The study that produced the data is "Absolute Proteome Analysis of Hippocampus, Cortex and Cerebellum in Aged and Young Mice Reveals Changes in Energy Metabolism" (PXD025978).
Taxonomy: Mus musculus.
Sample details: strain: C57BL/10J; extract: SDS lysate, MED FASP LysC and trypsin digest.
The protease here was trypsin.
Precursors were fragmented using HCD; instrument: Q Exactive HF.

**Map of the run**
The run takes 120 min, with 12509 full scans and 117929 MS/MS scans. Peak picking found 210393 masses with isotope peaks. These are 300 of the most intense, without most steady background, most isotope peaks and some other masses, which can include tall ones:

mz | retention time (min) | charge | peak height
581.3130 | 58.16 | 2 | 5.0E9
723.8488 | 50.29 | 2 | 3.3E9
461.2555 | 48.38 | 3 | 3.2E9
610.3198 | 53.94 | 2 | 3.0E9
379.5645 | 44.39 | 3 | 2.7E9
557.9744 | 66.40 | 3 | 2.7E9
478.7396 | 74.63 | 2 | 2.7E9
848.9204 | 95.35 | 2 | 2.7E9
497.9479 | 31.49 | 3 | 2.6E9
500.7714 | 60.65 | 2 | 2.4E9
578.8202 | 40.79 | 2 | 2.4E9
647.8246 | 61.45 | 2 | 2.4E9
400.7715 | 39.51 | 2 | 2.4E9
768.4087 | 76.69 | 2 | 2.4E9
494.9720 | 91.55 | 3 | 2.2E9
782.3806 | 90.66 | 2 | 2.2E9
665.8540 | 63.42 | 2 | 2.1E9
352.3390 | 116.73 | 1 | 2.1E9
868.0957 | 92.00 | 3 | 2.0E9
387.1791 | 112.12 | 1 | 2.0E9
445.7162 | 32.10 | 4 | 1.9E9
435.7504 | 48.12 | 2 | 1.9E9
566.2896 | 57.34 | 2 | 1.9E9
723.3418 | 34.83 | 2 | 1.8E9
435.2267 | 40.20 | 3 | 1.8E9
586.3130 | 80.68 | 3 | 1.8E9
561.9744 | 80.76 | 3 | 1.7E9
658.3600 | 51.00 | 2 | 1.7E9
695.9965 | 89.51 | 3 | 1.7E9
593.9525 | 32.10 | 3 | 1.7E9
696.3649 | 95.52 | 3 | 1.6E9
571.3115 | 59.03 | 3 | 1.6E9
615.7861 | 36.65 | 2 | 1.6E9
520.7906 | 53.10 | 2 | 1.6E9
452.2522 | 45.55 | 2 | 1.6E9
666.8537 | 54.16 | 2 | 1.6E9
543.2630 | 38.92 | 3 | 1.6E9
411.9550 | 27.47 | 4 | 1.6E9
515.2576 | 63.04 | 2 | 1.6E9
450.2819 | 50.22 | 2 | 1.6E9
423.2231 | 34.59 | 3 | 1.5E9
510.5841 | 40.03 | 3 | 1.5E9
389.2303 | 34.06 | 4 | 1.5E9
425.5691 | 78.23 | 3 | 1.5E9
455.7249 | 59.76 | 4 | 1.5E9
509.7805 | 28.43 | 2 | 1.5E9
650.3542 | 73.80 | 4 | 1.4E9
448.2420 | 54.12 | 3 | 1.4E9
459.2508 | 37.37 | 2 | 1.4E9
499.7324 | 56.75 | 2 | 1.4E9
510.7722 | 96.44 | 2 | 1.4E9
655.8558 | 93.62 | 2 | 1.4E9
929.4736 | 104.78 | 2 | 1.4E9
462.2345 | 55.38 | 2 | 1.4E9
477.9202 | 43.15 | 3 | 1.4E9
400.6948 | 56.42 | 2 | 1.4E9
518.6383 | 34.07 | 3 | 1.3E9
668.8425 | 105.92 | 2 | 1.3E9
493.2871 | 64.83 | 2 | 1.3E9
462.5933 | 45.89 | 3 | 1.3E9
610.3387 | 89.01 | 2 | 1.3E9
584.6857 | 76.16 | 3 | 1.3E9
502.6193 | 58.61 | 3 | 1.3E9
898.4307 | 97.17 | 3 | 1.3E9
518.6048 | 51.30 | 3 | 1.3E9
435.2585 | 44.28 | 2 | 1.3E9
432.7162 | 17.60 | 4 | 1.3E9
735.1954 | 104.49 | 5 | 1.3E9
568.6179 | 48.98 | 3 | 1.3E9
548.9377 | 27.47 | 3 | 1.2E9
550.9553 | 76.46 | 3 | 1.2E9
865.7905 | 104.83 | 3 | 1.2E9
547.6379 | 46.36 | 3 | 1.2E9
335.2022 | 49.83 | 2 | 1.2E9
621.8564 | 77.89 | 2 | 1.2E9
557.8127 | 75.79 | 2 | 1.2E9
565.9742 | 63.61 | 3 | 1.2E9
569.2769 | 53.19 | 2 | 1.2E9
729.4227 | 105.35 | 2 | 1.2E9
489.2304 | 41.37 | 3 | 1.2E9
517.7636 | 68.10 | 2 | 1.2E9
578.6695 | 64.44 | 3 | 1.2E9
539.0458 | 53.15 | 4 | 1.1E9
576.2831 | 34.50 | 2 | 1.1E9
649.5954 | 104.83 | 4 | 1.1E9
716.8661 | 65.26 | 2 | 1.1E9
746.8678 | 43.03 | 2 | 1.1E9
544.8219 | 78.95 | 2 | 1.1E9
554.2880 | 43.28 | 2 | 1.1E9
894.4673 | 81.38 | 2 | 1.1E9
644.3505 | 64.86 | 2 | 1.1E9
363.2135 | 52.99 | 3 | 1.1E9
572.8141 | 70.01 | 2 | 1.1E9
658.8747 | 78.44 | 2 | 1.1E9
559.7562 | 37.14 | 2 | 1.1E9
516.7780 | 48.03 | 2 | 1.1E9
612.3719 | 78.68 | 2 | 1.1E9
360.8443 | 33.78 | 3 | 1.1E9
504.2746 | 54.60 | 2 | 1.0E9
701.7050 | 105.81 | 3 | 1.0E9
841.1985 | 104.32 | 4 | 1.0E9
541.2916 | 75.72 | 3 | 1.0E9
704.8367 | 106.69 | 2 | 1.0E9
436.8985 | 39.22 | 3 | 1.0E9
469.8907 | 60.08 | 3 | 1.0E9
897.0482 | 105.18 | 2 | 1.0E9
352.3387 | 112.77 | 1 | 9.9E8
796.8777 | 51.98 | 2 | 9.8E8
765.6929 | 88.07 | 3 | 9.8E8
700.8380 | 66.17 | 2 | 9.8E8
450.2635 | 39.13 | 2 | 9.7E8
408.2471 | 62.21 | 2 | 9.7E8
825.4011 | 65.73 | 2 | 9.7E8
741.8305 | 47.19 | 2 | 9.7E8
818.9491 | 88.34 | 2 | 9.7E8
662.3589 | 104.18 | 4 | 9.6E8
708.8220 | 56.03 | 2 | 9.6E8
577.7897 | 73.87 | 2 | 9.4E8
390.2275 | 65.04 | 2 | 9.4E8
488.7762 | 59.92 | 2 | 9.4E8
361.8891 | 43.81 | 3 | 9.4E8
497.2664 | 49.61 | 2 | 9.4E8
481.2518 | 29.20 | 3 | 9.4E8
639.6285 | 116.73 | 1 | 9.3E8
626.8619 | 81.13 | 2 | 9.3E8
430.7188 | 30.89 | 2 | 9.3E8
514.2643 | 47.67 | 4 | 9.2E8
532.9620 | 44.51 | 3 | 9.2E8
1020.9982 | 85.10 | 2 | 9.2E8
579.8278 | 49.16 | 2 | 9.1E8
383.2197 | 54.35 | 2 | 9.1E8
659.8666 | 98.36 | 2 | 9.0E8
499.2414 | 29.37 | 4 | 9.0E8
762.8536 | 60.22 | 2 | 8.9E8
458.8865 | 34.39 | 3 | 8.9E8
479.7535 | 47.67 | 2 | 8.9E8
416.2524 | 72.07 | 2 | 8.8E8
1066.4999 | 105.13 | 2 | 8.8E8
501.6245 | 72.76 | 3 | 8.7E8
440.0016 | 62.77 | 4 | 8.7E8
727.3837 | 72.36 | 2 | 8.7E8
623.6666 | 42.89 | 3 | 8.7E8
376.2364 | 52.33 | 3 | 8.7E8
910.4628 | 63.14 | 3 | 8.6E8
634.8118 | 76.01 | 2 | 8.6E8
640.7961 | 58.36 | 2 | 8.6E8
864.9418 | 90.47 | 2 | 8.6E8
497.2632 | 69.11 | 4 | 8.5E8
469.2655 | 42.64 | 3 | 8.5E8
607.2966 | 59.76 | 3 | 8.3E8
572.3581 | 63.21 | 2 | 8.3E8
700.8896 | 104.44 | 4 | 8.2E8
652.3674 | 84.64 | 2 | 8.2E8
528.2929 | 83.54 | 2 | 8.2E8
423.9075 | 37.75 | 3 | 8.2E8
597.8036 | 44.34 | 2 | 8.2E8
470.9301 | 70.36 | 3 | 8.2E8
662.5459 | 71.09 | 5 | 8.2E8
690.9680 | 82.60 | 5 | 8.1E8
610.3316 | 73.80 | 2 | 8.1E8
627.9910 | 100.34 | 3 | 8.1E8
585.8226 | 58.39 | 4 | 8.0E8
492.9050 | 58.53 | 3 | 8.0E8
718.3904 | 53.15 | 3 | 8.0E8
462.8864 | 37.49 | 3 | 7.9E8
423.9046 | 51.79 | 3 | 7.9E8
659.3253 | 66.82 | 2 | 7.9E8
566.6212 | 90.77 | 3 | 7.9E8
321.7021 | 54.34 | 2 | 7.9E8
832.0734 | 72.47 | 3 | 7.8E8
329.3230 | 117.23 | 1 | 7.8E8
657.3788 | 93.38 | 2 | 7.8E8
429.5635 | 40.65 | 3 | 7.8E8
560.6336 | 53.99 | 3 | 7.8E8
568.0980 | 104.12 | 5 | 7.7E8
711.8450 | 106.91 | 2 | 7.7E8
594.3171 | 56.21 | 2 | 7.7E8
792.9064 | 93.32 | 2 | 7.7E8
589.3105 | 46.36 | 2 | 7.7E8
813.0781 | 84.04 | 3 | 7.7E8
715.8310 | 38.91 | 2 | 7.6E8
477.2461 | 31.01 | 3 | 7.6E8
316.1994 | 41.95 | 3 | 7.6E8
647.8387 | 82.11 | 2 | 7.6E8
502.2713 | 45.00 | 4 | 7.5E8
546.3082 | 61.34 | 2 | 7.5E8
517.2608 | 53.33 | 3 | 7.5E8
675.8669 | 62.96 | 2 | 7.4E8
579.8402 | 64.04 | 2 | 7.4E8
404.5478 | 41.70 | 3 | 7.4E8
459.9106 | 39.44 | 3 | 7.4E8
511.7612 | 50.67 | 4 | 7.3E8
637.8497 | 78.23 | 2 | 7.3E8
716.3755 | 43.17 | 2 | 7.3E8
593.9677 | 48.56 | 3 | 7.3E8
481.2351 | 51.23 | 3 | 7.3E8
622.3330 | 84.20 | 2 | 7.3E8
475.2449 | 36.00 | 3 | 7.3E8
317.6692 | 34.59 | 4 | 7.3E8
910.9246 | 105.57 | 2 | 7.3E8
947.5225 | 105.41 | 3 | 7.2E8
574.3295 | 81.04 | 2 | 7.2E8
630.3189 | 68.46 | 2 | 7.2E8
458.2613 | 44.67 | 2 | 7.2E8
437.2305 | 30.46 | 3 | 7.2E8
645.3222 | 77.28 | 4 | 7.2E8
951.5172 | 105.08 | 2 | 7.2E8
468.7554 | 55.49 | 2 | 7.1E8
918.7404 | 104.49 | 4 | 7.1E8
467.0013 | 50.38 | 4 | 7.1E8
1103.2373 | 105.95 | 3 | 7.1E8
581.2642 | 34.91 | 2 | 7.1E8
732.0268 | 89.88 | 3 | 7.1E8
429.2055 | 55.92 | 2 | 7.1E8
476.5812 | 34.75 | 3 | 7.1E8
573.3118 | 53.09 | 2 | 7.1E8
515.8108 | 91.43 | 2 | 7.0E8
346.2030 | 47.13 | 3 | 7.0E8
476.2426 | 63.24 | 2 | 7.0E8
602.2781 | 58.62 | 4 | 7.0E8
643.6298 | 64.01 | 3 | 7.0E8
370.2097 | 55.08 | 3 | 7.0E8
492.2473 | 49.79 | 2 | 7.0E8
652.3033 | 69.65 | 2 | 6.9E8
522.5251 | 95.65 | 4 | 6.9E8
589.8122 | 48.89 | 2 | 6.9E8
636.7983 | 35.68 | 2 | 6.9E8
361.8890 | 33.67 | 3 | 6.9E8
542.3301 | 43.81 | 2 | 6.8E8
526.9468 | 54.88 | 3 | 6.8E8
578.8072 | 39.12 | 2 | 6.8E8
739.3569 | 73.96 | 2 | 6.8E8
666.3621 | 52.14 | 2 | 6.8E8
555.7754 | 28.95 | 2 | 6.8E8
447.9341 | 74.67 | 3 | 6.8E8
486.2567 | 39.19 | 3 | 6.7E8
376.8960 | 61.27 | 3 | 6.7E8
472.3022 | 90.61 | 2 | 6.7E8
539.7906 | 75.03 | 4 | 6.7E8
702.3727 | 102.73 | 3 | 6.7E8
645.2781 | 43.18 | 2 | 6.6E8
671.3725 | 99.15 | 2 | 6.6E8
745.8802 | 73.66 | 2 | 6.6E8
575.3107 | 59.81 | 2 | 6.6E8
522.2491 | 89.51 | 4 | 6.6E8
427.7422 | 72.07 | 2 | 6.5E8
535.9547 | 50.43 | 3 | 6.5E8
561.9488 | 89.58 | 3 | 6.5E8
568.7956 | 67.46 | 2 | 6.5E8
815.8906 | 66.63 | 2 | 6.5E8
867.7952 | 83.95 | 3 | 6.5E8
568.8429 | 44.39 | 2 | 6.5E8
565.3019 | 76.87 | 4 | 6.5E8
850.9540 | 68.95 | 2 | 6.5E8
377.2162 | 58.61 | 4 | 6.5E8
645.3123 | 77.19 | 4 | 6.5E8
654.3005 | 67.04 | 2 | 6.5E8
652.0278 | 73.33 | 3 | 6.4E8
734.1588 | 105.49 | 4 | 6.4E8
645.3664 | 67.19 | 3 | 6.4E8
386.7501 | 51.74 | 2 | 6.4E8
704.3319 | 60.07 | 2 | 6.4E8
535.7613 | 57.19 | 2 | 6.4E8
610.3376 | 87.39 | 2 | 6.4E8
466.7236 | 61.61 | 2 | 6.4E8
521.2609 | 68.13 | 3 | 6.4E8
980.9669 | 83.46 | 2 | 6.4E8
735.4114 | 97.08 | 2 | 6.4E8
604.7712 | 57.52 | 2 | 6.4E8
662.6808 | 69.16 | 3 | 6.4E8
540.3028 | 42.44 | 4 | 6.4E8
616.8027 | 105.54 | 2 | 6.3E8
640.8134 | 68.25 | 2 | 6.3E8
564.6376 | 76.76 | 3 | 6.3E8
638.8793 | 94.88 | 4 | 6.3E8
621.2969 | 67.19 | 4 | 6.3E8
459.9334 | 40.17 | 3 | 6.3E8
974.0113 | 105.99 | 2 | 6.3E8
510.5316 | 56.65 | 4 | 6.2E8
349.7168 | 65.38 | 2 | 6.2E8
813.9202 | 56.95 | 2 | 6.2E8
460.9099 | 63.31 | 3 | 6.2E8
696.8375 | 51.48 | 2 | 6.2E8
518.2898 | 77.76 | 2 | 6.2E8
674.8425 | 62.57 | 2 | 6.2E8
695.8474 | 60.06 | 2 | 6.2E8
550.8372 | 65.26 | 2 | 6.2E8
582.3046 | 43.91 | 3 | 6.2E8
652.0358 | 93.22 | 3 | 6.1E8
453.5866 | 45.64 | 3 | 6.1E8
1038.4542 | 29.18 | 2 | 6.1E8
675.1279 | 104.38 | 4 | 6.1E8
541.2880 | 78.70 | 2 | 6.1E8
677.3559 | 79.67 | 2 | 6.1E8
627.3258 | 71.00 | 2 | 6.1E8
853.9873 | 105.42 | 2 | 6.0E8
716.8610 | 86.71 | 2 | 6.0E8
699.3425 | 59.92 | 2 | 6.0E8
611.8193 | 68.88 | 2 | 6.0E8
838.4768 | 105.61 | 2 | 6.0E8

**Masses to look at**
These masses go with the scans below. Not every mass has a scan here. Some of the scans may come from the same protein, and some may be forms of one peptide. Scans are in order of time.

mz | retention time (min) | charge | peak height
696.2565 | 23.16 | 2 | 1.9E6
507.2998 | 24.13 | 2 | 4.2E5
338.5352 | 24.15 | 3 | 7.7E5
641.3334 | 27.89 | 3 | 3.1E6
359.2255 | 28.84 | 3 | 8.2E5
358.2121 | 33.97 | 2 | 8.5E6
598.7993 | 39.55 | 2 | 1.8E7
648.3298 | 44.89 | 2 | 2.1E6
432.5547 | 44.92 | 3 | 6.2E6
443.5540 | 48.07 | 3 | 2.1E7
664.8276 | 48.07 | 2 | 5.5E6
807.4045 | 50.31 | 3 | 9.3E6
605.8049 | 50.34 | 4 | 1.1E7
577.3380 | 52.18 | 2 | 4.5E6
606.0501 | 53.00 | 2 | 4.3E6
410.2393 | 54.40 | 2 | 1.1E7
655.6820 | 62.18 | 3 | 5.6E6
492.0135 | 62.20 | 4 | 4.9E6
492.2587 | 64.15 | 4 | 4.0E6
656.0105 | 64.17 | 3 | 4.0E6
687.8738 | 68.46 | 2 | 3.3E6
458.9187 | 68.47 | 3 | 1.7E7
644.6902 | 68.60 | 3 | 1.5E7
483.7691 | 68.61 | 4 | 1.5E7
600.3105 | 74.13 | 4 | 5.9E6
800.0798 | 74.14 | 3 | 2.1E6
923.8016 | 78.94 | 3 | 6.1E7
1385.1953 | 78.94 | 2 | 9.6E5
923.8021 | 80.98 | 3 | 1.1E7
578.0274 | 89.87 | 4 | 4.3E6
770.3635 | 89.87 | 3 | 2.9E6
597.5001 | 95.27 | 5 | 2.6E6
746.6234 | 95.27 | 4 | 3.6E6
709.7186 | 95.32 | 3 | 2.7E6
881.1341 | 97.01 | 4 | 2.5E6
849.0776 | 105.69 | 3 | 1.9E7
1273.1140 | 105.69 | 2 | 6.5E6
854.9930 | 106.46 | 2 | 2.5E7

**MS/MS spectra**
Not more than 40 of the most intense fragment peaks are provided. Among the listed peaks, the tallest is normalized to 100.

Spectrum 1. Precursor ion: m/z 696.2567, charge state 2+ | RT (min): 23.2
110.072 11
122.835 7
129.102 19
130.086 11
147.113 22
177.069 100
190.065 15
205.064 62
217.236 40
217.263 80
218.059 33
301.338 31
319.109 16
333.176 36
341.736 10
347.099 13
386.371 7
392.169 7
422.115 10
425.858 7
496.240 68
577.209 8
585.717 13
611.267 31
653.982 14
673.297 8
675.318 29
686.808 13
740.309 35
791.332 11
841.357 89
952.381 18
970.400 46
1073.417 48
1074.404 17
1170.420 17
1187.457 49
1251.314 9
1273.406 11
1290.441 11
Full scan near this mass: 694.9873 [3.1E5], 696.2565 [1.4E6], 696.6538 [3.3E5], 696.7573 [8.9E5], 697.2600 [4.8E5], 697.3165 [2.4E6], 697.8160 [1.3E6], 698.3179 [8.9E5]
Call: TCNCETEDYGEK, secure, 99%
Peak assignments: 147.11: y1 | 333.18: y3 | 496.24: y4 | 611.27: y5 | 740.31: y6 | 841.36: y7 | 970.40: y8 | 1073.42: y9 | 1187.46: y10 | 205.06: b2 | 319.11: b3 | 422.12: b4 | 129.10: y1-H2O | 130.09: y1-NH3 | 952.38: y8-H2O | 1170.42: y10-NH3 | 585.72: y10-NH3++ | 177.07: a2 | 190.07: int(CN-CO) | 218.06: int(CN) | 347.10: int(NCE)

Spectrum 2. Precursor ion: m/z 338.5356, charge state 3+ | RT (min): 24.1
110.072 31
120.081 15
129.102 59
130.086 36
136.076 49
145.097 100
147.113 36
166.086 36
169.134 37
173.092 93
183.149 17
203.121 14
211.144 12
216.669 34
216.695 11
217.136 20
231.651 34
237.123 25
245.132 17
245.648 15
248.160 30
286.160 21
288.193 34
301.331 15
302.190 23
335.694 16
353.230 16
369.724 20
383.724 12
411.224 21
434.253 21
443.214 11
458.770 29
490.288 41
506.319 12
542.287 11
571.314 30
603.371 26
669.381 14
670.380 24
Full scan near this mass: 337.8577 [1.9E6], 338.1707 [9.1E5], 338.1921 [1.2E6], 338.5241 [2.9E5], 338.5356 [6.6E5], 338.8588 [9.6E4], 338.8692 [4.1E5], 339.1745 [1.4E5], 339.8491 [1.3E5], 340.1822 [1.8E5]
Call: PVRHLYTK, secure, 99%
Peak assignments: 147.11: y1 | 248.16: y2 | 411.22: y3 | 458.77: y7++ | 353.23: b3 | 490.29: b4 | 245.65: b4++ | 603.37: b5 | 302.19: b5++ | 383.72: b6++ | 129.10: y1-H2O | 130.09: y1-NH3 | 169.13: a2 | 506.32: int(VRHL) | 110.07: immonium H | 136.08: immonium Y

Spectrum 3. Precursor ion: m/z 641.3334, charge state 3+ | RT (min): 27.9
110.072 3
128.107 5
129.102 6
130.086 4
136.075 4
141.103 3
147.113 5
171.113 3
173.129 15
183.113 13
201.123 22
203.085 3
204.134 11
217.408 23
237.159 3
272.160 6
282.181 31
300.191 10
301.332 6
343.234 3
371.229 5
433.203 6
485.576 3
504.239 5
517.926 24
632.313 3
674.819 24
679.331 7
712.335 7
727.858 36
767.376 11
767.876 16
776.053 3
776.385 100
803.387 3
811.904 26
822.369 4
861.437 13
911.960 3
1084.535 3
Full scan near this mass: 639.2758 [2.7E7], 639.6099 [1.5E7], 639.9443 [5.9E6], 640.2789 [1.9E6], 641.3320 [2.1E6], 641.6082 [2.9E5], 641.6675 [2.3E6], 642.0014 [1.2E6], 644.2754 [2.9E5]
Call: VTVAPPGARQGQQQAGGDGK, secure, 99%
Peak assignments: 147.11: y1 | 204.13: y2 | 433.20: y5 | 504.24: y6 | 679.33: y14++ | 727.86: y15++ | 776.39: y16++ | 811.90: y17++ | 861.44: y18++ | 911.96: y19++ | 201.12: b2 | 300.19: b3 | 371.23: b4 | 129.10: y1-H2O | 130.09: y1-NH3 | 767.38: y16-H2O++ | 767.88: y16-NH3++ | 803.39: y17-NH3++ | 183.11: b2-H2O | 282.18: b3-H2O | 173.13: a2 | 343.23: a4 | 171.11: int(VA) | 272.16: int(TVA)

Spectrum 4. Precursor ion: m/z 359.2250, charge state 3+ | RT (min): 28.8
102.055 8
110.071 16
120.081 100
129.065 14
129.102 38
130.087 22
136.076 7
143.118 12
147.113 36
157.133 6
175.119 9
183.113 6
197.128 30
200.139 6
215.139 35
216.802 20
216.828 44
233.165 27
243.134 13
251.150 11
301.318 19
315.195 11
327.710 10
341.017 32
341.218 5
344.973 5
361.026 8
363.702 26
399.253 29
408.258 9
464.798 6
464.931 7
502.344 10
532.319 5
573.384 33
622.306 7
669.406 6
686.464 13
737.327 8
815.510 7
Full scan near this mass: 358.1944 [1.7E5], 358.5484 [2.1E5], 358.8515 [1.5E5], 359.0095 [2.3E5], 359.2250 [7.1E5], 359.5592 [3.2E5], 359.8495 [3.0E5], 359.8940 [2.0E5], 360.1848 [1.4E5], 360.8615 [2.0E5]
Call: FIEIAARKK, secure, 99%
Peak assignments: 147.11: y1 | 502.34: y4 | 573.38: y5 | 686.46: y6 | 815.51: y7 | 408.26: y7++ | 464.80: y8++ | 129.10: y1-H2O | 130.09: y1-NH3 | 399.25: y7-H2O++ | 233.17: a2 | 215.14: int(IE-CO) | 243.13: int(IE) | 102.06: immonium E | 120.08: immonium F

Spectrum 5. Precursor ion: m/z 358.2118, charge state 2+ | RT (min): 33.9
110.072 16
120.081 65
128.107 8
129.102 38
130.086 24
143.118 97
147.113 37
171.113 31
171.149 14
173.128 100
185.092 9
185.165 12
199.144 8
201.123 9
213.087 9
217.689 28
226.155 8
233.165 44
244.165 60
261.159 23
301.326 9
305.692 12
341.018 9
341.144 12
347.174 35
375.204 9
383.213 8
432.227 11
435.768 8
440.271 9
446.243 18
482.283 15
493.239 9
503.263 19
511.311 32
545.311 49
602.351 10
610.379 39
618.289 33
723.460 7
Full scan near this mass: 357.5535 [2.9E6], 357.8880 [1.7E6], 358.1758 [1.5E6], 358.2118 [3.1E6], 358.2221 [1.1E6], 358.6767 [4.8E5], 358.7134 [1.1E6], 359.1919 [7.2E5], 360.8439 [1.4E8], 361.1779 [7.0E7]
Call: AVVVCPK, secure, 98%
Peak assignments: 147.11: y1 | 244.17: y2 | 347.17: y3 | 446.24: y4 | 545.31: y5 | 171.11: b2 | 129.10: y1-H2O | 130.09: y1-NH3 | 226.16: y2-H2O | 143.12: a2
Probable second peptide in the scan: SIFLVAHRK (3+, m/z 357.55): 201.12: b2 | 440.27: y3 | 511.31: y4 | 610.38: y5 | 723.46: y6

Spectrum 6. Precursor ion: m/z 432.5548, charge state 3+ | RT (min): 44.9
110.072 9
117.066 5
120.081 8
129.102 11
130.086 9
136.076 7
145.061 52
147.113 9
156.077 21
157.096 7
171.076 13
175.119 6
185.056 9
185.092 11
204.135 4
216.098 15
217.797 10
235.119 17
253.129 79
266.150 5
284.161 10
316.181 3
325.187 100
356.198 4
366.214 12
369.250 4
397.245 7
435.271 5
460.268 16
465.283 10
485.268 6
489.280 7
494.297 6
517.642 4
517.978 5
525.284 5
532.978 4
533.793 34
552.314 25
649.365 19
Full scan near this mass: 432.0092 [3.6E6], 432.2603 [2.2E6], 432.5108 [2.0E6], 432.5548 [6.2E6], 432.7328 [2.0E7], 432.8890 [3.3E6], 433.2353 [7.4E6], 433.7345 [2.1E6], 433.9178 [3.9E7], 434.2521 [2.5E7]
Call: DNPQRSYFLR, probable, 90%
Peak assignments: 175.12: y1 | 435.27: y3 | 485.27: y7++ | 533.79: y8++ | 356.20: y8+++ | 525.28: y8-NH3++ | 120.08: immonium F | 136.08: immonium Y
Probable second peptide in the scan: SGAPSVLPH (2+, m/z 432.73): 145.06: b2 | 156.08: y1 | 216.10: b3 | 253.13: y2 | 366.21: y3 | 465.28: y4 | 552.31: y5 | 649.37: y6

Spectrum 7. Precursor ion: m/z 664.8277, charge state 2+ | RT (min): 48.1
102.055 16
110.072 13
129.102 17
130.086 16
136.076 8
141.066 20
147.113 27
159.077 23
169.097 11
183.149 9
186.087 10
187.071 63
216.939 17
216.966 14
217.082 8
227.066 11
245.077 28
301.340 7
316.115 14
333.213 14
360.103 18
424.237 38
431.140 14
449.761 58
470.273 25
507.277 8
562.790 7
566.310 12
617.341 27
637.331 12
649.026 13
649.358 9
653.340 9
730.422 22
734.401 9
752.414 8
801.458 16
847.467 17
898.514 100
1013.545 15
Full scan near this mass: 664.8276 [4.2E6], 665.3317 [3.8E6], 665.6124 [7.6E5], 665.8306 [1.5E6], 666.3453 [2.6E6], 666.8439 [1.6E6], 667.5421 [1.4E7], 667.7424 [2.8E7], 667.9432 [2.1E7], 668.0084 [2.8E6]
Call: ADEDPALFHSVK, secure, 99%
Peak assignments: 147.11: y1 | 333.21: y3 | 470.27: y4 | 617.34: y5 | 730.42: y6 | 801.46: y7 | 898.51: y8 | 449.76: y8++ | 1013.55: y9 | 507.28: y9++ | 187.07: b2 | 316.12: b3 | 431.14: b4 | 129.10: y1-H2O | 130.09: y1-NH3 | 562.79: y10-H2O++ | 159.08: a2 | 169.10: int(PA) | 217.08: int(DE-CO) | 227.07: int(DE-H2O) | 245.08: int(DE) | 360.10: int(DED) | 566.31: int(PALFH) | 653.34: int(PALFHS) | 102.06: immonium E | 110.07: immonium H

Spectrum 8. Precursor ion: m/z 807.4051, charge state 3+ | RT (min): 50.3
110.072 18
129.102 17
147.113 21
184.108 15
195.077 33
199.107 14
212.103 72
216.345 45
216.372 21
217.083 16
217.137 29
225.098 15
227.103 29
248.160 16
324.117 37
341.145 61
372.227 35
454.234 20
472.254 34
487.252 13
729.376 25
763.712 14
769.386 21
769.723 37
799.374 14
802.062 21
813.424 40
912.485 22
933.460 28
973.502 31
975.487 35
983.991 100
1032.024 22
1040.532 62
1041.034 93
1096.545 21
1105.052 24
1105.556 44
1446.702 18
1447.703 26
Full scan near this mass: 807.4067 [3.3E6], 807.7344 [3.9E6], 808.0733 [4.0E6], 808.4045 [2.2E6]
Call: NPEITTNRFYGSQVNNISHTK, secure, 99%
Peak assignments: 147.11: y1 | 248.16: y2 | 472.25: y4 | 813.42: y7 | 912.49: y8 | 1040.53: y9 | 933.46: y16++ | 983.99: y17++ | 1105.05: y19++ | 769.39: y20+++ | 212.10: b2 | 341.15: b3 | 454.23: b4 | 129.10: y1-H2O | 975.49: y17-NH3++ | 1032.02: y18-NH3++ | 1096.55: y19-NH3++ | 195.08: b2-NH3 | 324.12: b3-NH3 | 184.11: a2 | 199.11: int(PE-CO) | 225.10: int(SH) | 227.10: int(PE) | 110.07: immonium H | 769.72: y20+++ iso1 | 1105.56: y19++ iso1

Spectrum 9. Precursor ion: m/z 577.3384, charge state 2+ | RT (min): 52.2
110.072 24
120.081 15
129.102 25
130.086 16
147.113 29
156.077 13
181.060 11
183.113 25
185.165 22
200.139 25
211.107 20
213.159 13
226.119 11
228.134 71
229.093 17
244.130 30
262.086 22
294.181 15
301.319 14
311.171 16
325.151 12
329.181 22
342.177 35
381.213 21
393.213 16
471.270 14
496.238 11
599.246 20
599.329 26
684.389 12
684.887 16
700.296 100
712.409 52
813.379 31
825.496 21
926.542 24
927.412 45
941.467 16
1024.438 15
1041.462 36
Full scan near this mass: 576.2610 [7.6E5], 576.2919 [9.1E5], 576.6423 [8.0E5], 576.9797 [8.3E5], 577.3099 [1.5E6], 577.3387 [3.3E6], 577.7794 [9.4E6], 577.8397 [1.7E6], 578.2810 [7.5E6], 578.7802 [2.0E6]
Call: LNTLLQRAPQ, secure, 99%
Peak assignments: 244.13: y2 | 471.27: y4 | 599.33: y5 | 712.41: y6 | 825.50: y7 | 926.54: y8 | 228.13: b2 | 329.18: b3 | 226.12: y2-H2O | 211.11: b2-NH3 | 311.17: b3-H2O | 200.14: a2

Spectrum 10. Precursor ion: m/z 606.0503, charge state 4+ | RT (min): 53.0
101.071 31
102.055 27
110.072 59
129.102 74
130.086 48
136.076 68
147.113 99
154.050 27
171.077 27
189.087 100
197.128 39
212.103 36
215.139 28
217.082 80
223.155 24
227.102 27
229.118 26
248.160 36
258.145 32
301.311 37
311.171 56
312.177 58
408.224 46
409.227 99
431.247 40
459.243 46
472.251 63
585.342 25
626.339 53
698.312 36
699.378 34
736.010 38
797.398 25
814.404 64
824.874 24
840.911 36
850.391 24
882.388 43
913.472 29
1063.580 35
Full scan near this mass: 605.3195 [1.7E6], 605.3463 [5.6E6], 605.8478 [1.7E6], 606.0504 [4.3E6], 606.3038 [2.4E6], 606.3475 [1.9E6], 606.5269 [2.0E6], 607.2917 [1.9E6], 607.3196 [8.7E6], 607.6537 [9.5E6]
Against scan 8, this peptide measures about 0.98 Da heavier. Recurring here: scan 8's b2, y1, y2 and y4. Shifted by that mass: that scan's y7 to 814.40, y8 to 913.47.
Call: NPEITTNRFYGSQVN(+0.98)NISHTK, probable, 85%; or NPEITTNRFYGSQVNN(+0.98)ISHTK, outside chance, 5%
The doubt is over which residue is modified.
Peak assignments (first sequence): 147.11: y1 | 248.16: y2 | 472.25: y4 | 699.38: y6 | 814.40: y7 | 913.47: y8 | 212.10: b2 | 129.10: y1-H2O | 130.09: y1-NH3 | 101.07: immonium Q | 102.06: immonium E | 110.07: immonium H | 136.08: immonium Y

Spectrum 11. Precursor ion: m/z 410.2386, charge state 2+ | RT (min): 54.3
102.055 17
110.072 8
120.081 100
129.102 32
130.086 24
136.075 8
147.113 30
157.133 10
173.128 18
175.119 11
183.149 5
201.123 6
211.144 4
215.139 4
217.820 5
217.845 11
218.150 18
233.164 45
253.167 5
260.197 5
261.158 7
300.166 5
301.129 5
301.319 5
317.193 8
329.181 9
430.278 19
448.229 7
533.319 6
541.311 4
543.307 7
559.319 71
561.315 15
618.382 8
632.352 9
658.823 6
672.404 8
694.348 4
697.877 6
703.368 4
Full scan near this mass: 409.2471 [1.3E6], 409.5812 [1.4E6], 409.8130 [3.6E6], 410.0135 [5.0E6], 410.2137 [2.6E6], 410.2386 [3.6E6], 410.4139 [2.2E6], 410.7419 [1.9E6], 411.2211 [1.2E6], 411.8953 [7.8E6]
Against scan 4, this peptide measures about 256.19 Da lighter. Moved by the same mass: scan 4's y5 to 317.19 (y3 here), y6 to 430.28 (y4 here), y7 to 559.32 (y5 here).
Call: FIEIAAR, secure, 99%
Peak assignments: 175.12: y1 | 317.19: y3 | 430.28: y4 | 559.32: y5 | 672.40: y6 | 261.16: b2 | 300.17: y3-NH3 | 541.31: y5-H2O | 233.16: a2 | 102.06: immonium E | 120.08: immonium F

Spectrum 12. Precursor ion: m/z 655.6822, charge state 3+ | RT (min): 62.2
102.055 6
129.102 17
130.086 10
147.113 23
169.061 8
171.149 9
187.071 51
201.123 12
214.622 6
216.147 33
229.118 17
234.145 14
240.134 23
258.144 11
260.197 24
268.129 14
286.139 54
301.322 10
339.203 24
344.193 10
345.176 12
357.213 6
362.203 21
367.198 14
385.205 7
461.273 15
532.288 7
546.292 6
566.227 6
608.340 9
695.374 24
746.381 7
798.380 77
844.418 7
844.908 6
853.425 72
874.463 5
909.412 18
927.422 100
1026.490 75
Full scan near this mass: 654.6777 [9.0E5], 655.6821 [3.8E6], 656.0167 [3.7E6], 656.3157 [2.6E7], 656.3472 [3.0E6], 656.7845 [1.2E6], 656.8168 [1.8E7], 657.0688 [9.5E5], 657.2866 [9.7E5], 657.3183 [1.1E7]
Call: RRDAPNGPNLPMATVDIK, probable, 90%
Peak assignments: 147.11: y1 | 260.20: y2 | 874.46: y8 | 214.62: b3++ | 546.29: b10++ | 746.38: b14++ | 853.43: b16++ | 129.10: y1-H2O | 130.09: y1-NH3 | 357.21: y3-H2O | 844.42: b16-H2O++ | 844.91: b16-NH3++

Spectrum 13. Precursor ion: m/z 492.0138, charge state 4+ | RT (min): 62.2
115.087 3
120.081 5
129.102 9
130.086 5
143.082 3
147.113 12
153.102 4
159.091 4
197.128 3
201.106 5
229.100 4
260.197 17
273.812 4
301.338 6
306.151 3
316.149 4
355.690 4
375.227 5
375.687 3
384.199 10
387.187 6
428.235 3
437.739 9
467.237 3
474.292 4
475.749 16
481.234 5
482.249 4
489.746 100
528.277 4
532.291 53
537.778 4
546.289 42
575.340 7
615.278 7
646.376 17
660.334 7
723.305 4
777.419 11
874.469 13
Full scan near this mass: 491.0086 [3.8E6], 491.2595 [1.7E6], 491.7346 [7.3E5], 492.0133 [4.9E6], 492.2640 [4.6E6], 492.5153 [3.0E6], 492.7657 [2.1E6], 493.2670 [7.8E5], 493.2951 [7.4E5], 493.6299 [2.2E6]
Same neutral mass as scan 12, at another charge and at about the same time. Shared peaks include scan 12's b10++, y1, y2 and y8.
Call: RRDAPNGPNLPMATVDIK, secure, 99%
Peak assignments: 147.11: y1 | 260.20: y2 | 375.23: y3 | 474.29: y4 | 575.34: y5 | 646.38: y6 | 777.42: y7 | 874.47: y8 | 437.74: y8++ | 428.24: b3 | 355.69: b6++ | 384.20: b7++ | 489.75: b9++ | 546.29: b10++ | 660.33: b12++ | 129.10: y1-H2O | 130.09: y1-NH3 | 482.25: b4-NH3 | 375.69: b7-NH3++ | 481.23: b9-NH3++ | 537.78: b10-NH3++ | 201.11: int(PM-CO) | 229.10: int(PM) | 316.15: int(TVD) | 387.19: int(ATVD) | 615.28: int(PMATVD)

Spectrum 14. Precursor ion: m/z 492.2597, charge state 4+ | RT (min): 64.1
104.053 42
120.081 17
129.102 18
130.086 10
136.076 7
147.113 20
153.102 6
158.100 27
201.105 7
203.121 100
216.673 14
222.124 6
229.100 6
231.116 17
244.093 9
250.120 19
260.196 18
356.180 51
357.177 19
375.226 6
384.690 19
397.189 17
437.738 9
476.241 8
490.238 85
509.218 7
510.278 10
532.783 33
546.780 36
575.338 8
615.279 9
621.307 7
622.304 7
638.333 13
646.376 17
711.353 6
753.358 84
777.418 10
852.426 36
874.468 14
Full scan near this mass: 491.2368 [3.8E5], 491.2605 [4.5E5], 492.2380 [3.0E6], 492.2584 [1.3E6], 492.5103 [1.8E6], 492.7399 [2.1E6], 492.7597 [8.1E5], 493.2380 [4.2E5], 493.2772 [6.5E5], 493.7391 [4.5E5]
Relative to scan 13, the neutral mass is about 0.98 Da heavier. Recurring here: that scan's y1, y2, y3, y5, y6, y7, y8 and y8++. Shifted by that mass, divided by the ion's charge: scan 13's b6++ to 356.18, b7++ to 384.69, b9++ to 490.24, b10++ to 546.78.
Call: RRDAPN(+0.98)GPNLPMATVDIK, probable, 95%
Peak assignments: 147.11: y1 | 260.20: y2 | 375.23: y3 | 575.34: y5 | 646.38: y6 | 777.42: y7 | 874.47: y8 | 437.74: y8++ | 711.35: b6 | 356.18: b6++ | 384.69: b7++ | 490.24: b9++ | 546.78: b10++ | 129.10: y1-H2O | 130.09: y1-NH3 | 201.11: int(PM-CO) | 229.10: int(PM) | 615.28: int(PMATVD) | 104.05: immonium M

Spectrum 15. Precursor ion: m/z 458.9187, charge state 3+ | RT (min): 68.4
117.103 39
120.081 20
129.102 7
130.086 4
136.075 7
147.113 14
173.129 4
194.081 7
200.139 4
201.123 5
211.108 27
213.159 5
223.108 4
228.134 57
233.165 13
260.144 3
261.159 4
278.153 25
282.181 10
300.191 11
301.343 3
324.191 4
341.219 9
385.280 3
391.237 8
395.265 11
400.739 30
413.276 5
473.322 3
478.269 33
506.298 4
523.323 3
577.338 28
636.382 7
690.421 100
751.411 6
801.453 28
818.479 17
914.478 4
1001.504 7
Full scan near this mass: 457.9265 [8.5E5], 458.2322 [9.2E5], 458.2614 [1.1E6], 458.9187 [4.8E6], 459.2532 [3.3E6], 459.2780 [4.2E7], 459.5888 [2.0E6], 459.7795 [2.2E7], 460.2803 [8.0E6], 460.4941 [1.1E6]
Call: LFLSYDYAVRK, secure, 99%
Peak assignments: 147.11: y1 | 473.32: y4 | 636.38: y5 | 751.41: y6 | 914.48: y7 | 1001.50: y8 | 261.16: b2 | 129.10: y1-H2O | 130.09: y1-NH3 | 233.17: a2 | 120.08: immonium F | 136.08: immonium Y

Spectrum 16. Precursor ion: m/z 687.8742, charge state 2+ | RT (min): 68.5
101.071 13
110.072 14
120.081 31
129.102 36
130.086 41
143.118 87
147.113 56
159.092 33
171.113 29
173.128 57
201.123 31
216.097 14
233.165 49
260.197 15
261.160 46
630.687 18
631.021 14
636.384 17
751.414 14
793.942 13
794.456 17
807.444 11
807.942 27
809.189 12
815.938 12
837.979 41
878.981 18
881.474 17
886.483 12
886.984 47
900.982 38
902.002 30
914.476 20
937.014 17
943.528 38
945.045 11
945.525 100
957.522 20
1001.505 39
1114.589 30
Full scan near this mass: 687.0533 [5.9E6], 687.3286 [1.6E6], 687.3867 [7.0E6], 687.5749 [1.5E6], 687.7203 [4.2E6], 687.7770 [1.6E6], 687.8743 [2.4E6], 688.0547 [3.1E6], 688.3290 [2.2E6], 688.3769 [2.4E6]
The same neutral mass as scan 15, in a different charge state and at about the same time. The peaks in common include scan 15's b2, y1, y5, y6, y7 and y8.
Call: LFLSYDYAVRK, secure, 99%
Peak assignments: 147.11: y1 | 636.38: y5 | 751.41: y6 | 914.48: y7 | 1001.51: y8 | 1114.59: y9 | 261.16: b2 | 129.10: y1-H2O | 130.09: y1-NH3 | 233.17: a2 | 120.08: immonium F

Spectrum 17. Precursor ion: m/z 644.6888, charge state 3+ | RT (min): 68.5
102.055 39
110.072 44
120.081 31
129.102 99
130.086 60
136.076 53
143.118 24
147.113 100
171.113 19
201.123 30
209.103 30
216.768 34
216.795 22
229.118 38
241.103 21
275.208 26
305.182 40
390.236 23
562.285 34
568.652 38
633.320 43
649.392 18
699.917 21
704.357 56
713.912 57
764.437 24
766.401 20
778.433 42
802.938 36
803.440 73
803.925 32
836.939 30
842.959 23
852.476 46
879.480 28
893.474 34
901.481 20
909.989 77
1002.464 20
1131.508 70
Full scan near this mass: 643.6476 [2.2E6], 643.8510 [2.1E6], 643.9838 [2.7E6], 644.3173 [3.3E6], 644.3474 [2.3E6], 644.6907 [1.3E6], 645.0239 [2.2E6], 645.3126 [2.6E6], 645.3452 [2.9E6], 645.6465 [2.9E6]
Call: IDVFEREEVGGRLATLK, probable, 90%
Peak assignments: 147.11: y1 | 802.94: y14++ | 852.48: y15++ | 568.65: y15+++ | 909.99: y16++ | 229.12: b2 | 836.94: b15++ | 893.47: b16++ | 129.10: y1-H2O | 130.09: y1-NH3 | 901.48: y16-NH3++ | 201.12: a2 | 102.06: immonium E | 120.08: immonium F
Probable second peptide in the scan: GDYYRYLAEVAAGDDKK (3+, m/z 645.31): 275.21: y2 | 390.24: y3 | 562.29: y5 | 633.32: y6 | 704.36: y7 | 1002.46: b8 | 1131.51: b9

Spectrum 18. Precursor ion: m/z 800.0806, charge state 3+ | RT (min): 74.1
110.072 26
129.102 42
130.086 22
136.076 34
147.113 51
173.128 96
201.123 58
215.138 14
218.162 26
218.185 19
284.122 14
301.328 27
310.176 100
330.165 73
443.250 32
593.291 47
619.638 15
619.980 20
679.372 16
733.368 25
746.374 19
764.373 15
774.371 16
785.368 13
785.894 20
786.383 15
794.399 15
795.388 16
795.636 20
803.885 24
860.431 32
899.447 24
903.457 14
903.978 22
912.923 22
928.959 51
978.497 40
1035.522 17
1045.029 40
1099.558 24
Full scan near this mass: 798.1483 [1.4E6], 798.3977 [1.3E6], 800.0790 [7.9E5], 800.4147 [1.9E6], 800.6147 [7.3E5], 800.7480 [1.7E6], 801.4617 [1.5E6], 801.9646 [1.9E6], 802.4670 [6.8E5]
Call: TVEIVHIDIADRSQVEPADYK, secure, 99%
Peak assignments: 147.11: y1 | 310.18: y2 | 593.29: y5 | 746.37: y13++ | 803.89: y14++ | 860.43: y15++ | 928.96: y16++ | 978.50: y17++ | 1099.56: y19++ | 733.37: y19+++ | 201.12: b2 | 330.17: b3 | 443.25: b4 | 679.37: b6 | 1045.03: b19++ | 129.10: y1-H2O | 130.09: y1-NH3 | 173.13: a2 | 794.40: p-NH3+++ | 284.12: int(PAD) | 110.07: immonium H | 136.08: immonium Y

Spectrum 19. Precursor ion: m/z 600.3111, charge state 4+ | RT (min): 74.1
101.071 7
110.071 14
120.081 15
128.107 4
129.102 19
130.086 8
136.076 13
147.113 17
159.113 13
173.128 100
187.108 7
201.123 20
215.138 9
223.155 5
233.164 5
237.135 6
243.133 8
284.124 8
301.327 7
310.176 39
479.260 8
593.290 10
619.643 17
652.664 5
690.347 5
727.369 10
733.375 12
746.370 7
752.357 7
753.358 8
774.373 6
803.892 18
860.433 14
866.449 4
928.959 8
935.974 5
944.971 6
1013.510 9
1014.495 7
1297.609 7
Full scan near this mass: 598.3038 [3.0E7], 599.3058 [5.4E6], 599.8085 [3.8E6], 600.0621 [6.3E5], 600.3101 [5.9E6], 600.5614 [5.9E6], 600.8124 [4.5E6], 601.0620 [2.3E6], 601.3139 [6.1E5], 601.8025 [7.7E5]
The same neutral mass as scan 18, at another charge and at about the same time. The peaks in common include scan 18's y1, y2, y5, y13++, y14++, y15++, y16++ and y19+++.
Call: TVEIVHIDIADRSQVEPADYK, secure, 99%
Peak assignments: 147.11: y1 | 310.18: y2 | 593.29: y5 | 746.37: y13++ | 803.89: y14++ | 860.43: y15++ | 928.96: y16++ | 619.64: y16+++ | 652.66: y17+++ | 733.38: y19+++ | 201.12: b2 | 129.10: y1-H2O | 130.09: y1-NH3 | 173.13: a2 | 215.14: int(EI-CO) | 237.14: int(VH) | 243.13: int(EI) | 284.12: int(PAD) | 479.26: int(EIVH) | 101.07: immonium Q | 110.07: immonium H | 136.08: immonium Y

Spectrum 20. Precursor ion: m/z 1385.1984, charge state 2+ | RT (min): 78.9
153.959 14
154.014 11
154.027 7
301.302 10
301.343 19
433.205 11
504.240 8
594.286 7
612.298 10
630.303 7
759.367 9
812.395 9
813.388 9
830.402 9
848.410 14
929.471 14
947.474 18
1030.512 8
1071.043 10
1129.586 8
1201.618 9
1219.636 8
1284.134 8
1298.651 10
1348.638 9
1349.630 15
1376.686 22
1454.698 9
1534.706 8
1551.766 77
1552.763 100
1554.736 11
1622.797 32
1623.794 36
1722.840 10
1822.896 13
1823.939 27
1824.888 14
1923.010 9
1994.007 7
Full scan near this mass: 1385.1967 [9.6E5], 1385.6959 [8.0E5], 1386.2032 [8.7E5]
Call: SSGPTSLFAVTVAPPGARQGQQQAGGDGK, probable, 90%
Peak assignments: 433.21: y5 | 504.24: y6 | 1454.70: y15 | 1551.77: y16 | 1622.80: y17 | 1822.90: y19 | 630.30: b7 | 848.41: b9 | 947.47: b10 | 1534.71: y16-NH3 | 612.30: b7-H2O | 759.37: b8-H2O | 830.40: b9-H2O | 929.47: b10-H2O | 1030.51: b11-H2O | 1129.59: b12-H2O | 1376.69: p-NH3++ | 1552.76: y16 iso1 | 1623.79: y17 iso1

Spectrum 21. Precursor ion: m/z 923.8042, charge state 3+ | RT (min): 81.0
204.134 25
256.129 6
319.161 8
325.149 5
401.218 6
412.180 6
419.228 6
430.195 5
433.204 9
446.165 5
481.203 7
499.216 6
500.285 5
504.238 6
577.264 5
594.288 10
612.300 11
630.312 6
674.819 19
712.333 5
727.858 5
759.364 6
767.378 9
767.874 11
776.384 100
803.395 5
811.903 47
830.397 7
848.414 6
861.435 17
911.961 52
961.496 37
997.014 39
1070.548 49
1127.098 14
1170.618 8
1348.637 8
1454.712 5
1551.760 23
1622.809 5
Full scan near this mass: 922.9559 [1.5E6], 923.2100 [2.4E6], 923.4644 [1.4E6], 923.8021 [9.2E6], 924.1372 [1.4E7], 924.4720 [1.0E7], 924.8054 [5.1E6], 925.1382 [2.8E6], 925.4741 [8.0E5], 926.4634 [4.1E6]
Same neutral mass as scan 20, in a different charge state, but 2 min later. The peaks in common include that scan's b7, b9, y5, y6, y15, y16 and y17.
Call: SSGPTSLFAVTVAPPGARQGQQQAGGDGK, secure, 99%
Peak assignments: 204.13: y2 | 319.16: y3 | 433.20: y5 | 504.24: y6 | 1454.71: y15 | 727.86: y15++ | 1551.76: y16 | 776.38: y16++ | 1622.81: y17 | 811.90: y17++ | 861.44: y18++ | 911.96: y19++ | 961.50: y20++ | 997.01: y21++ | 1070.55: y22++ | 1127.10: y23++ | 430.20: b5 | 630.31: b7 | 848.41: b9 | 767.38: y16-H2O++ | 767.87: y16-NH3++ | 803.40: y17-NH3++ | 412.18: b5-H2O | 499.22: b6-H2O | 612.30: b7-H2O | 759.36: b8-H2O | 830.40: b9-H2O | 256.13: int(GPT) | 419.23: int(SLFA)

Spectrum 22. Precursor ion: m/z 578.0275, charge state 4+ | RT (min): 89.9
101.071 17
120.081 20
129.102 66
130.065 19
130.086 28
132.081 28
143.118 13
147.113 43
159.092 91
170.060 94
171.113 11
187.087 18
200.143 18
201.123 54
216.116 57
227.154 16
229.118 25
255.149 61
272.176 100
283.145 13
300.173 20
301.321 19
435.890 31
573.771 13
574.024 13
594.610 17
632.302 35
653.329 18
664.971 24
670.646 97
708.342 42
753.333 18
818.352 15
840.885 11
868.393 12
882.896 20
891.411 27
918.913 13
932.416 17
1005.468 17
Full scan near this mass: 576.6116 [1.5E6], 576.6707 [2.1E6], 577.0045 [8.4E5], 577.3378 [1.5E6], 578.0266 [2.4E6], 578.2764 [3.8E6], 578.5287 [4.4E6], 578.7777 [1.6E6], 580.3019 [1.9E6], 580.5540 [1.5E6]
Call: WIDLTMEDIRRMEDETQK, probable, 90%
Peak assignments: 147.11: y1 | 653.33: y10++ | 435.89: y10+++ | 840.89: y13++ | 891.41: y14++ | 594.61: y14+++ | 632.30: y15+++ | 1005.47: y16++ | 670.65: y16+++ | 708.34: y17+++ | 300.17: b2 | 129.10: y1-H2O | 130.09: y1-NH3 | 882.90: y14-NH3++ | 272.18: a2 | 573.77: p-NH3++++ | 201.12: int(ID-CO) | 229.12: int(ID) | 101.07: immonium Q | 159.09: immonium W | 574.02: p-NH3++++ iso1

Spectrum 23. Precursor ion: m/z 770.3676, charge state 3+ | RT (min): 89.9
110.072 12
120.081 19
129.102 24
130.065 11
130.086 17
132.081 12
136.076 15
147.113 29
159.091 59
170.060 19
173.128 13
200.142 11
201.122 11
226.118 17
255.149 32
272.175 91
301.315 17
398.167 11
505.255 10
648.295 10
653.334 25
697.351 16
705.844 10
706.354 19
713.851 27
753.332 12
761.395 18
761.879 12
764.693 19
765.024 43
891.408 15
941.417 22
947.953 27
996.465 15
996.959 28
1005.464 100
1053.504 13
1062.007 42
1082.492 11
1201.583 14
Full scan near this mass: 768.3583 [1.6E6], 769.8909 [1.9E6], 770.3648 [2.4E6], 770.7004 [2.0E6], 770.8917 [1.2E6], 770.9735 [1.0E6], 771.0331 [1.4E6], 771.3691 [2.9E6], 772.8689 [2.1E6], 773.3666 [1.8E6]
Same neutral mass as scan 22, at another charge and at about the same time. Recurring here: that scan's y1, y10++, y14++ and y16++.
Call: WIDLTMEDIRRMEDETQK, probable, 90%
Peak assignments: 147.11: y1 | 505.26: y4 | 653.33: y10++ | 891.41: y14++ | 947.95: y15++ | 1005.46: y16++ | 1062.01: y17++ | 129.10: y1-H2O | 130.09: y1-NH3 | 996.47: y16-H2O++ | 996.96: y16-NH3++ | 1053.50: y17-NH3++ | 706.35: b11-H2O++ | 272.18: a2 | 764.69: p-NH3+++ | 159.09: immonium W | 765.02: p-NH3+++ iso1

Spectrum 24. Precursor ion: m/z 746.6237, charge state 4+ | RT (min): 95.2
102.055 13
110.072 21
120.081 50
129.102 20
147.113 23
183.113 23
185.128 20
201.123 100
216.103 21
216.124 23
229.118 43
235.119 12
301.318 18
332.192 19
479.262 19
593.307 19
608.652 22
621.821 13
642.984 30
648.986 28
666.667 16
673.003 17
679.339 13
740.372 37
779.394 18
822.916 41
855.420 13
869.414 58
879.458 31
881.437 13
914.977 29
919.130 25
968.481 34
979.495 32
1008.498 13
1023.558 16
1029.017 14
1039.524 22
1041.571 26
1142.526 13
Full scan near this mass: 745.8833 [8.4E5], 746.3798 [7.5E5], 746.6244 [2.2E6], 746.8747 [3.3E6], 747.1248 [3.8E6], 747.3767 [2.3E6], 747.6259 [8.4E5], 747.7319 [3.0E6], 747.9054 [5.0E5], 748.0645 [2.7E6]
Call: EVLADRPLFPHVLCHNCAVEFNFGQK, probable, 90%
Peak assignments: 147.11: y1 | 332.19: y3 | 479.26: y4 | 593.31: y5 | 740.37: y6 | 869.41: y7 | 968.48: y8 | 1039.52: y9 | 1142.53: y10 | 881.44: y23+++ | 919.13: y24+++ | 229.12: b2 | 1041.57: b9 | 648.99: b17+++ | 1008.50: b18++ | 129.10: y1-H2O | 1023.56: b9-H2O | 102.06: a1 | 201.12: a2 | 185.13: int(LA) | 235.12: int(PH) | 110.07: immonium H | 120.08: immonium F

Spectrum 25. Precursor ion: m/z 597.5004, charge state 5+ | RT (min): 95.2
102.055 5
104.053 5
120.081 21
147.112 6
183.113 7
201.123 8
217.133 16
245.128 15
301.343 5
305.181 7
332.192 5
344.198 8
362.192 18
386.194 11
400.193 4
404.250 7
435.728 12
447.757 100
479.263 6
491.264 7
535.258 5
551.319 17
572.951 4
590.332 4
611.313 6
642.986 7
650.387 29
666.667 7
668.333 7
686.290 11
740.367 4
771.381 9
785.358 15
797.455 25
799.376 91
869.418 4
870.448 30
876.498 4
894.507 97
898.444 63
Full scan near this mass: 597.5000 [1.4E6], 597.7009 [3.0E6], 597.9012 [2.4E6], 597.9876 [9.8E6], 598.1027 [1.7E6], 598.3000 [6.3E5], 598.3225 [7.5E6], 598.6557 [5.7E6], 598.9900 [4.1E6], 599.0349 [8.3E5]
Same neutral mass as scan 24, in a different charge state and at about the same time. Shared peaks include scan 24's y1, y3, y4, y6 and y7.
Call: EVLADRPLFPHVLCHNCAVEFNFGQK, uncertain, 60%
Peak assignments: 147.11: y1 | 332.19: y3 | 479.26: y4 | 740.37: y6 | 869.42: y7 | 894.51: b8 | 447.76: b8++ | 876.50: b8-H2O | 102.06: a1 | 201.12: a2 | 120.08: immonium F
Probable second peptide in the scan: LPREDGMVPFVFVGTK (3+, m/z 597.99): 305.18: y3 | 404.25: y4 | 551.32: y5 | 611.31: b5 | 650.39: y6 | 797.46: y7 | 799.38: b7 | 898.44: b8

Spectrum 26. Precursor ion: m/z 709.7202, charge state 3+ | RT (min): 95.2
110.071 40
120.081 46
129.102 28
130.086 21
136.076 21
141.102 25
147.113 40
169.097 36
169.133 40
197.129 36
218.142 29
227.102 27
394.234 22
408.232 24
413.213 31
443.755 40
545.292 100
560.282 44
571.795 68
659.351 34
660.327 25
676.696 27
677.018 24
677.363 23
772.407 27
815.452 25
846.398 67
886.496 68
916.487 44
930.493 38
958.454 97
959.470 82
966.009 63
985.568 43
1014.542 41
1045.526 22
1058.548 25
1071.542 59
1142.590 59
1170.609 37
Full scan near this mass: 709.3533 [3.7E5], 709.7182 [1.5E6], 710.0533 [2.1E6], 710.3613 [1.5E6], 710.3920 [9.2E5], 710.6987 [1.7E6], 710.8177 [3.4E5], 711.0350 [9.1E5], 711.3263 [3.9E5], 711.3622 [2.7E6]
Call: VPAFVRMIAPEGSLVFHEK, secure, 99%
Peak assignments: 147.11: y1 | 413.21: y3 | 560.28: y4 | 659.35: y5 | 916.49: y8 | 1045.53: y9 | 1142.59: y10 | 571.80: y10++ | 930.49: y16++ | 966.01: y17++ | 1014.54: y18++ | 676.70: y18+++ | 197.13: b2 | 985.57: b9 | 129.10: y1-H2O | 130.09: y1-NH3 | 169.13: a2 | 141.10: int(PA-CO) | 169.10: int(PA) | 227.10: int(PE) | 110.07: immonium H | 120.08: immonium F
Probable second peptide in the scan: GRISVGSDADLVIWDPDSVK (3+, m/z 710.37): 545.29: y5 | 846.40: y7 | 958.45: b10 | 1058.55: y9 | 1071.54: b11 | 1170.61: b12

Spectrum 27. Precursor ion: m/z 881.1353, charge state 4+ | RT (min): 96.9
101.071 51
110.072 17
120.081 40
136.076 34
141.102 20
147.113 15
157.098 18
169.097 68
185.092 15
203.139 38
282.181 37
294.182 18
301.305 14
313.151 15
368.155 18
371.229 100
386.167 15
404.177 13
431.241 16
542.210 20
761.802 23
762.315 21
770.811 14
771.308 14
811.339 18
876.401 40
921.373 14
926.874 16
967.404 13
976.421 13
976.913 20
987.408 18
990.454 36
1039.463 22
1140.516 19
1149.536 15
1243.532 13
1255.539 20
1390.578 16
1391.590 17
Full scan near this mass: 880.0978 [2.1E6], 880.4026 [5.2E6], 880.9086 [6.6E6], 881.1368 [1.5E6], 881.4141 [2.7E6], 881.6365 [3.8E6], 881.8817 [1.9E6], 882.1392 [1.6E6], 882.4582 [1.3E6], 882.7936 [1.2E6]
Call: SPQPPVEEEDEHFDDTVVCLDTYNCDLHFK, probable, 90%
Peak assignments: 147.11: y1 | 294.18: y2 | 431.24: y3 | 876.40: y7 | 1039.46: y8 | 1140.52: y9 | 1255.54: y10 | 185.09: b2 | 313.15: b3 | 926.87: b16++ | 976.42: b17++ | 967.40: b17-H2O++ | 157.10: a2 | 101.07: immonium Q | 110.07: immonium H | 120.08: immonium F | 136.08: immonium Y

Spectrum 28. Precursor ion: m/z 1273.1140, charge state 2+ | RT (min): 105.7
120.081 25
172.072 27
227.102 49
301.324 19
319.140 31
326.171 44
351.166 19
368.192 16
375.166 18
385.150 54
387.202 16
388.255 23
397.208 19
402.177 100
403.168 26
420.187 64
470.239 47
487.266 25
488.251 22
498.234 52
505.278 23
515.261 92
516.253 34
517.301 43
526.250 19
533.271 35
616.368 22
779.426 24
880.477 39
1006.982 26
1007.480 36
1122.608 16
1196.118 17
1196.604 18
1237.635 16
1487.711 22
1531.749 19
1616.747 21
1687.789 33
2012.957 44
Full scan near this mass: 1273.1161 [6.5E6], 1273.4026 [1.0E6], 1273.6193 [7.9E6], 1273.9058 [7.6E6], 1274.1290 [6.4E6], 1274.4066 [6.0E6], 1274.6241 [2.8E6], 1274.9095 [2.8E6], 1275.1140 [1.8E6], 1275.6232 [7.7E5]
Call: GNFTLPEVAECFDEITYVELQK, secure, 99%
Peak assignments: 388.26: y3 | 517.30: y4 | 616.37: y5 | 779.43: y6 | 880.48: y7 | 1122.61: y9 | 1237.64: y10 | 1487.71: y12 | 1616.75: y13 | 1687.79: y14 | 2012.96: y17 | 1006.98: y17++ | 172.07: b2 | 319.14: b3 | 420.19: b4 | 533.27: b5 | 402.18: b4-H2O | 515.26: b5-H2O | 516.25: b5-NH3 | 505.28: a5 | 227.10: int(PE) | 326.17: int(PEV) | 397.21: int(PEVA) | 526.25: int(PEVAE) | 120.08: immonium F | 1007.48: y17++ iso1

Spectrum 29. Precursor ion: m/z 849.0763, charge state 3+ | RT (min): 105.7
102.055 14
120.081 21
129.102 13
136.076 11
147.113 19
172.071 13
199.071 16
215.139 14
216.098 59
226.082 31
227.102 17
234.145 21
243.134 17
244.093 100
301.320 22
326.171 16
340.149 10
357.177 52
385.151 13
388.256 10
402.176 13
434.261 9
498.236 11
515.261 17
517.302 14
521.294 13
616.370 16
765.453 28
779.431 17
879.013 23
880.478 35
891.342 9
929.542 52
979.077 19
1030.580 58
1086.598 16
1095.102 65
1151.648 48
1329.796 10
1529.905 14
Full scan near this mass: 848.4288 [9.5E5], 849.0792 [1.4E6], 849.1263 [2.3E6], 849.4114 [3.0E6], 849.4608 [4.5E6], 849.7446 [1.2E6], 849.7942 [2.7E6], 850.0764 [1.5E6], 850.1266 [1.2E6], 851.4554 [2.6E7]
Same neutral mass as scan 28, in a different charge state and at about the same time. Recurring here: scan 28's b2, y3, y4, y5, y6 and y7.
Call: GNFTLPEVAECFDEITYVELQK, probable, 90%
Peak assignments: 147.11: y1 | 388.26: y3 | 517.30: y4 | 616.37: y5 | 779.43: y6 | 880.48: y7 | 172.07: b2 | 129.10: y1-H2O | 402.18: b4-H2O | 515.26: b5-H2O | 102.06: immonium E | 120.08: immonium F | 136.08: immonium Y

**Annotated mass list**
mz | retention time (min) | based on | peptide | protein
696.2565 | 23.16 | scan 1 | TCNCETEDYGEK | Hnrnpu
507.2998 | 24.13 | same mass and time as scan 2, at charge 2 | PVRHLYTK | Hnrnpu
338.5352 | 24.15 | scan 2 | PVRHLYTK | Hnrnpu
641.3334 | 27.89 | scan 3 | VTVAPPGARQGQQQAGGDGK | Hnrnpu
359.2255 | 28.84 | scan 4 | FIEIAARKK | Hnrnpu
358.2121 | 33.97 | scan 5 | AVVVCPK | Hnrnpu
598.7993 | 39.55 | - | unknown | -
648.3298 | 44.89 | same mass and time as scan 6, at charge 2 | DNPQRSYFLR | Wasl
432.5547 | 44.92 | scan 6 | DNPQRSYFLR | Wasl
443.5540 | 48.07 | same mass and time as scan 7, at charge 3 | ADEDPALFHSVK | Pitpnb
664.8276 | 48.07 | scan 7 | ADEDPALFHSVK | Pitpnb
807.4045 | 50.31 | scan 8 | NPEITTNRFYGSQVNNISHTK | Wasl
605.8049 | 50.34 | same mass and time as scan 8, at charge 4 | NPEITTNRFYGSQVNNISHTK | Wasl
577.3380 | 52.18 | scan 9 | LNTLLQRAPQ | Hnrnpu
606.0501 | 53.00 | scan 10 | NPEITTNRFYGSQVN(+0.98)NISHTK (site uncertain) | Wasl
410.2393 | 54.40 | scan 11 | FIEIAAR | Hnrnpu
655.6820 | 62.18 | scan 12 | RRDAPNGPNLPMATVDIK | Wasl
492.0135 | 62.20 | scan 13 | RRDAPNGPNLPMATVDIK | Wasl
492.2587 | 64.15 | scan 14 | RRDAPN(+0.98)GPNLPMATVDIK | Wasl
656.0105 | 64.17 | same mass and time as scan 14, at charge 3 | RRDAPN(+0.98)GPNLPMATVDIK | Wasl
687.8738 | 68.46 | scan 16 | LFLSYDYAVRK | Pcyox1
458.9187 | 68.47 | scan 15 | LFLSYDYAVRK | Pcyox1
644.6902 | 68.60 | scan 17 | IDVFEREEVGGRLATLK | Pcyox1
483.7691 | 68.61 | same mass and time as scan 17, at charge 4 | IDVFEREEVGGRLATLK | Pcyox1
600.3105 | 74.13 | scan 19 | TVEIVHIDIADRSQVEPADYK | Pitpnb
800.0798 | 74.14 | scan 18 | TVEIVHIDIADRSQVEPADYK | Pitpnb
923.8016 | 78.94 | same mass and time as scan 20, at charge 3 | SSGPTSLFAVTVAPPGARQGQQQAGGDGK | Hnrnpu
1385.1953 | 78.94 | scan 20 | SSGPTSLFAVTVAPPGARQGQQQAGGDGK | Hnrnpu
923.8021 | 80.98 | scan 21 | SSGPTSLFAVTVAPPGARQGQQQAGGDGK | Hnrnpu
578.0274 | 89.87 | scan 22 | WIDLTMEDIRRMEDETQK | Pitpnb
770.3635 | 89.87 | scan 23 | WIDLTMEDIRRMEDETQK | Pitpnb
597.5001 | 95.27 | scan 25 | EVLADRPLFPHVLCHNCAVEFNFGQK (uncertain) | Hnrnpu, if the peptide is right
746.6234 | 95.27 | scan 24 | EVLADRPLFPHVLCHNCAVEFNFGQK | Hnrnpu
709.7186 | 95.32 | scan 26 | VPAFVRMIAPEGSLVFHEK | Pitpnb
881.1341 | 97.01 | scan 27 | SPQPPVEEEDEHFDDTVVCLDTYNCDLHFK | Hnrnpu
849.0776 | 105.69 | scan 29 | GNFTLPEVAECFDEITYVELQK | Hnrnpu
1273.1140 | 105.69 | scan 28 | GNFTLPEVAECFDEITYVELQK | Hnrnpu
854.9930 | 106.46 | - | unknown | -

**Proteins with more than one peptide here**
- Scans 1, 2, 3, 4, 5, 9, 11, 20, 21, 24, 27, 28 and 29: 11 peptides of Heterogeneous nuclear ribonucleoprotein U (Hnrnpu, Q8VEK3). These scans cover residues 182-210, 247-276, 321-328, 364-375, 413-438, 528-537, 542-550, 579-585 and 614-635 of its 800 residues. Scan 25 may belong here too.
- Scans 6, 8, 10, 12, 13 and 14: 3 peptides of Actin nucleation-promoting factor WASL (Wasl, Q91YD9). These scans cover residues 67-76 and 145-183 of its 501 residues.
- Scans 7, 18, 19, 22, 23 and 26: 4 peptides of Phosphatidylinositol transfer protein beta isoform (Pitpnb, P53811). These scans cover residues 68-86, 135-167 and 235-252 of its 271 residues.
- Scans 15, 16 and 17: 2 peptides of Prenylcysteine oxidase 1 (Pcyox1, Q9CQF9). These scans cover residues 63-79 and 421-431 of its 505 residues.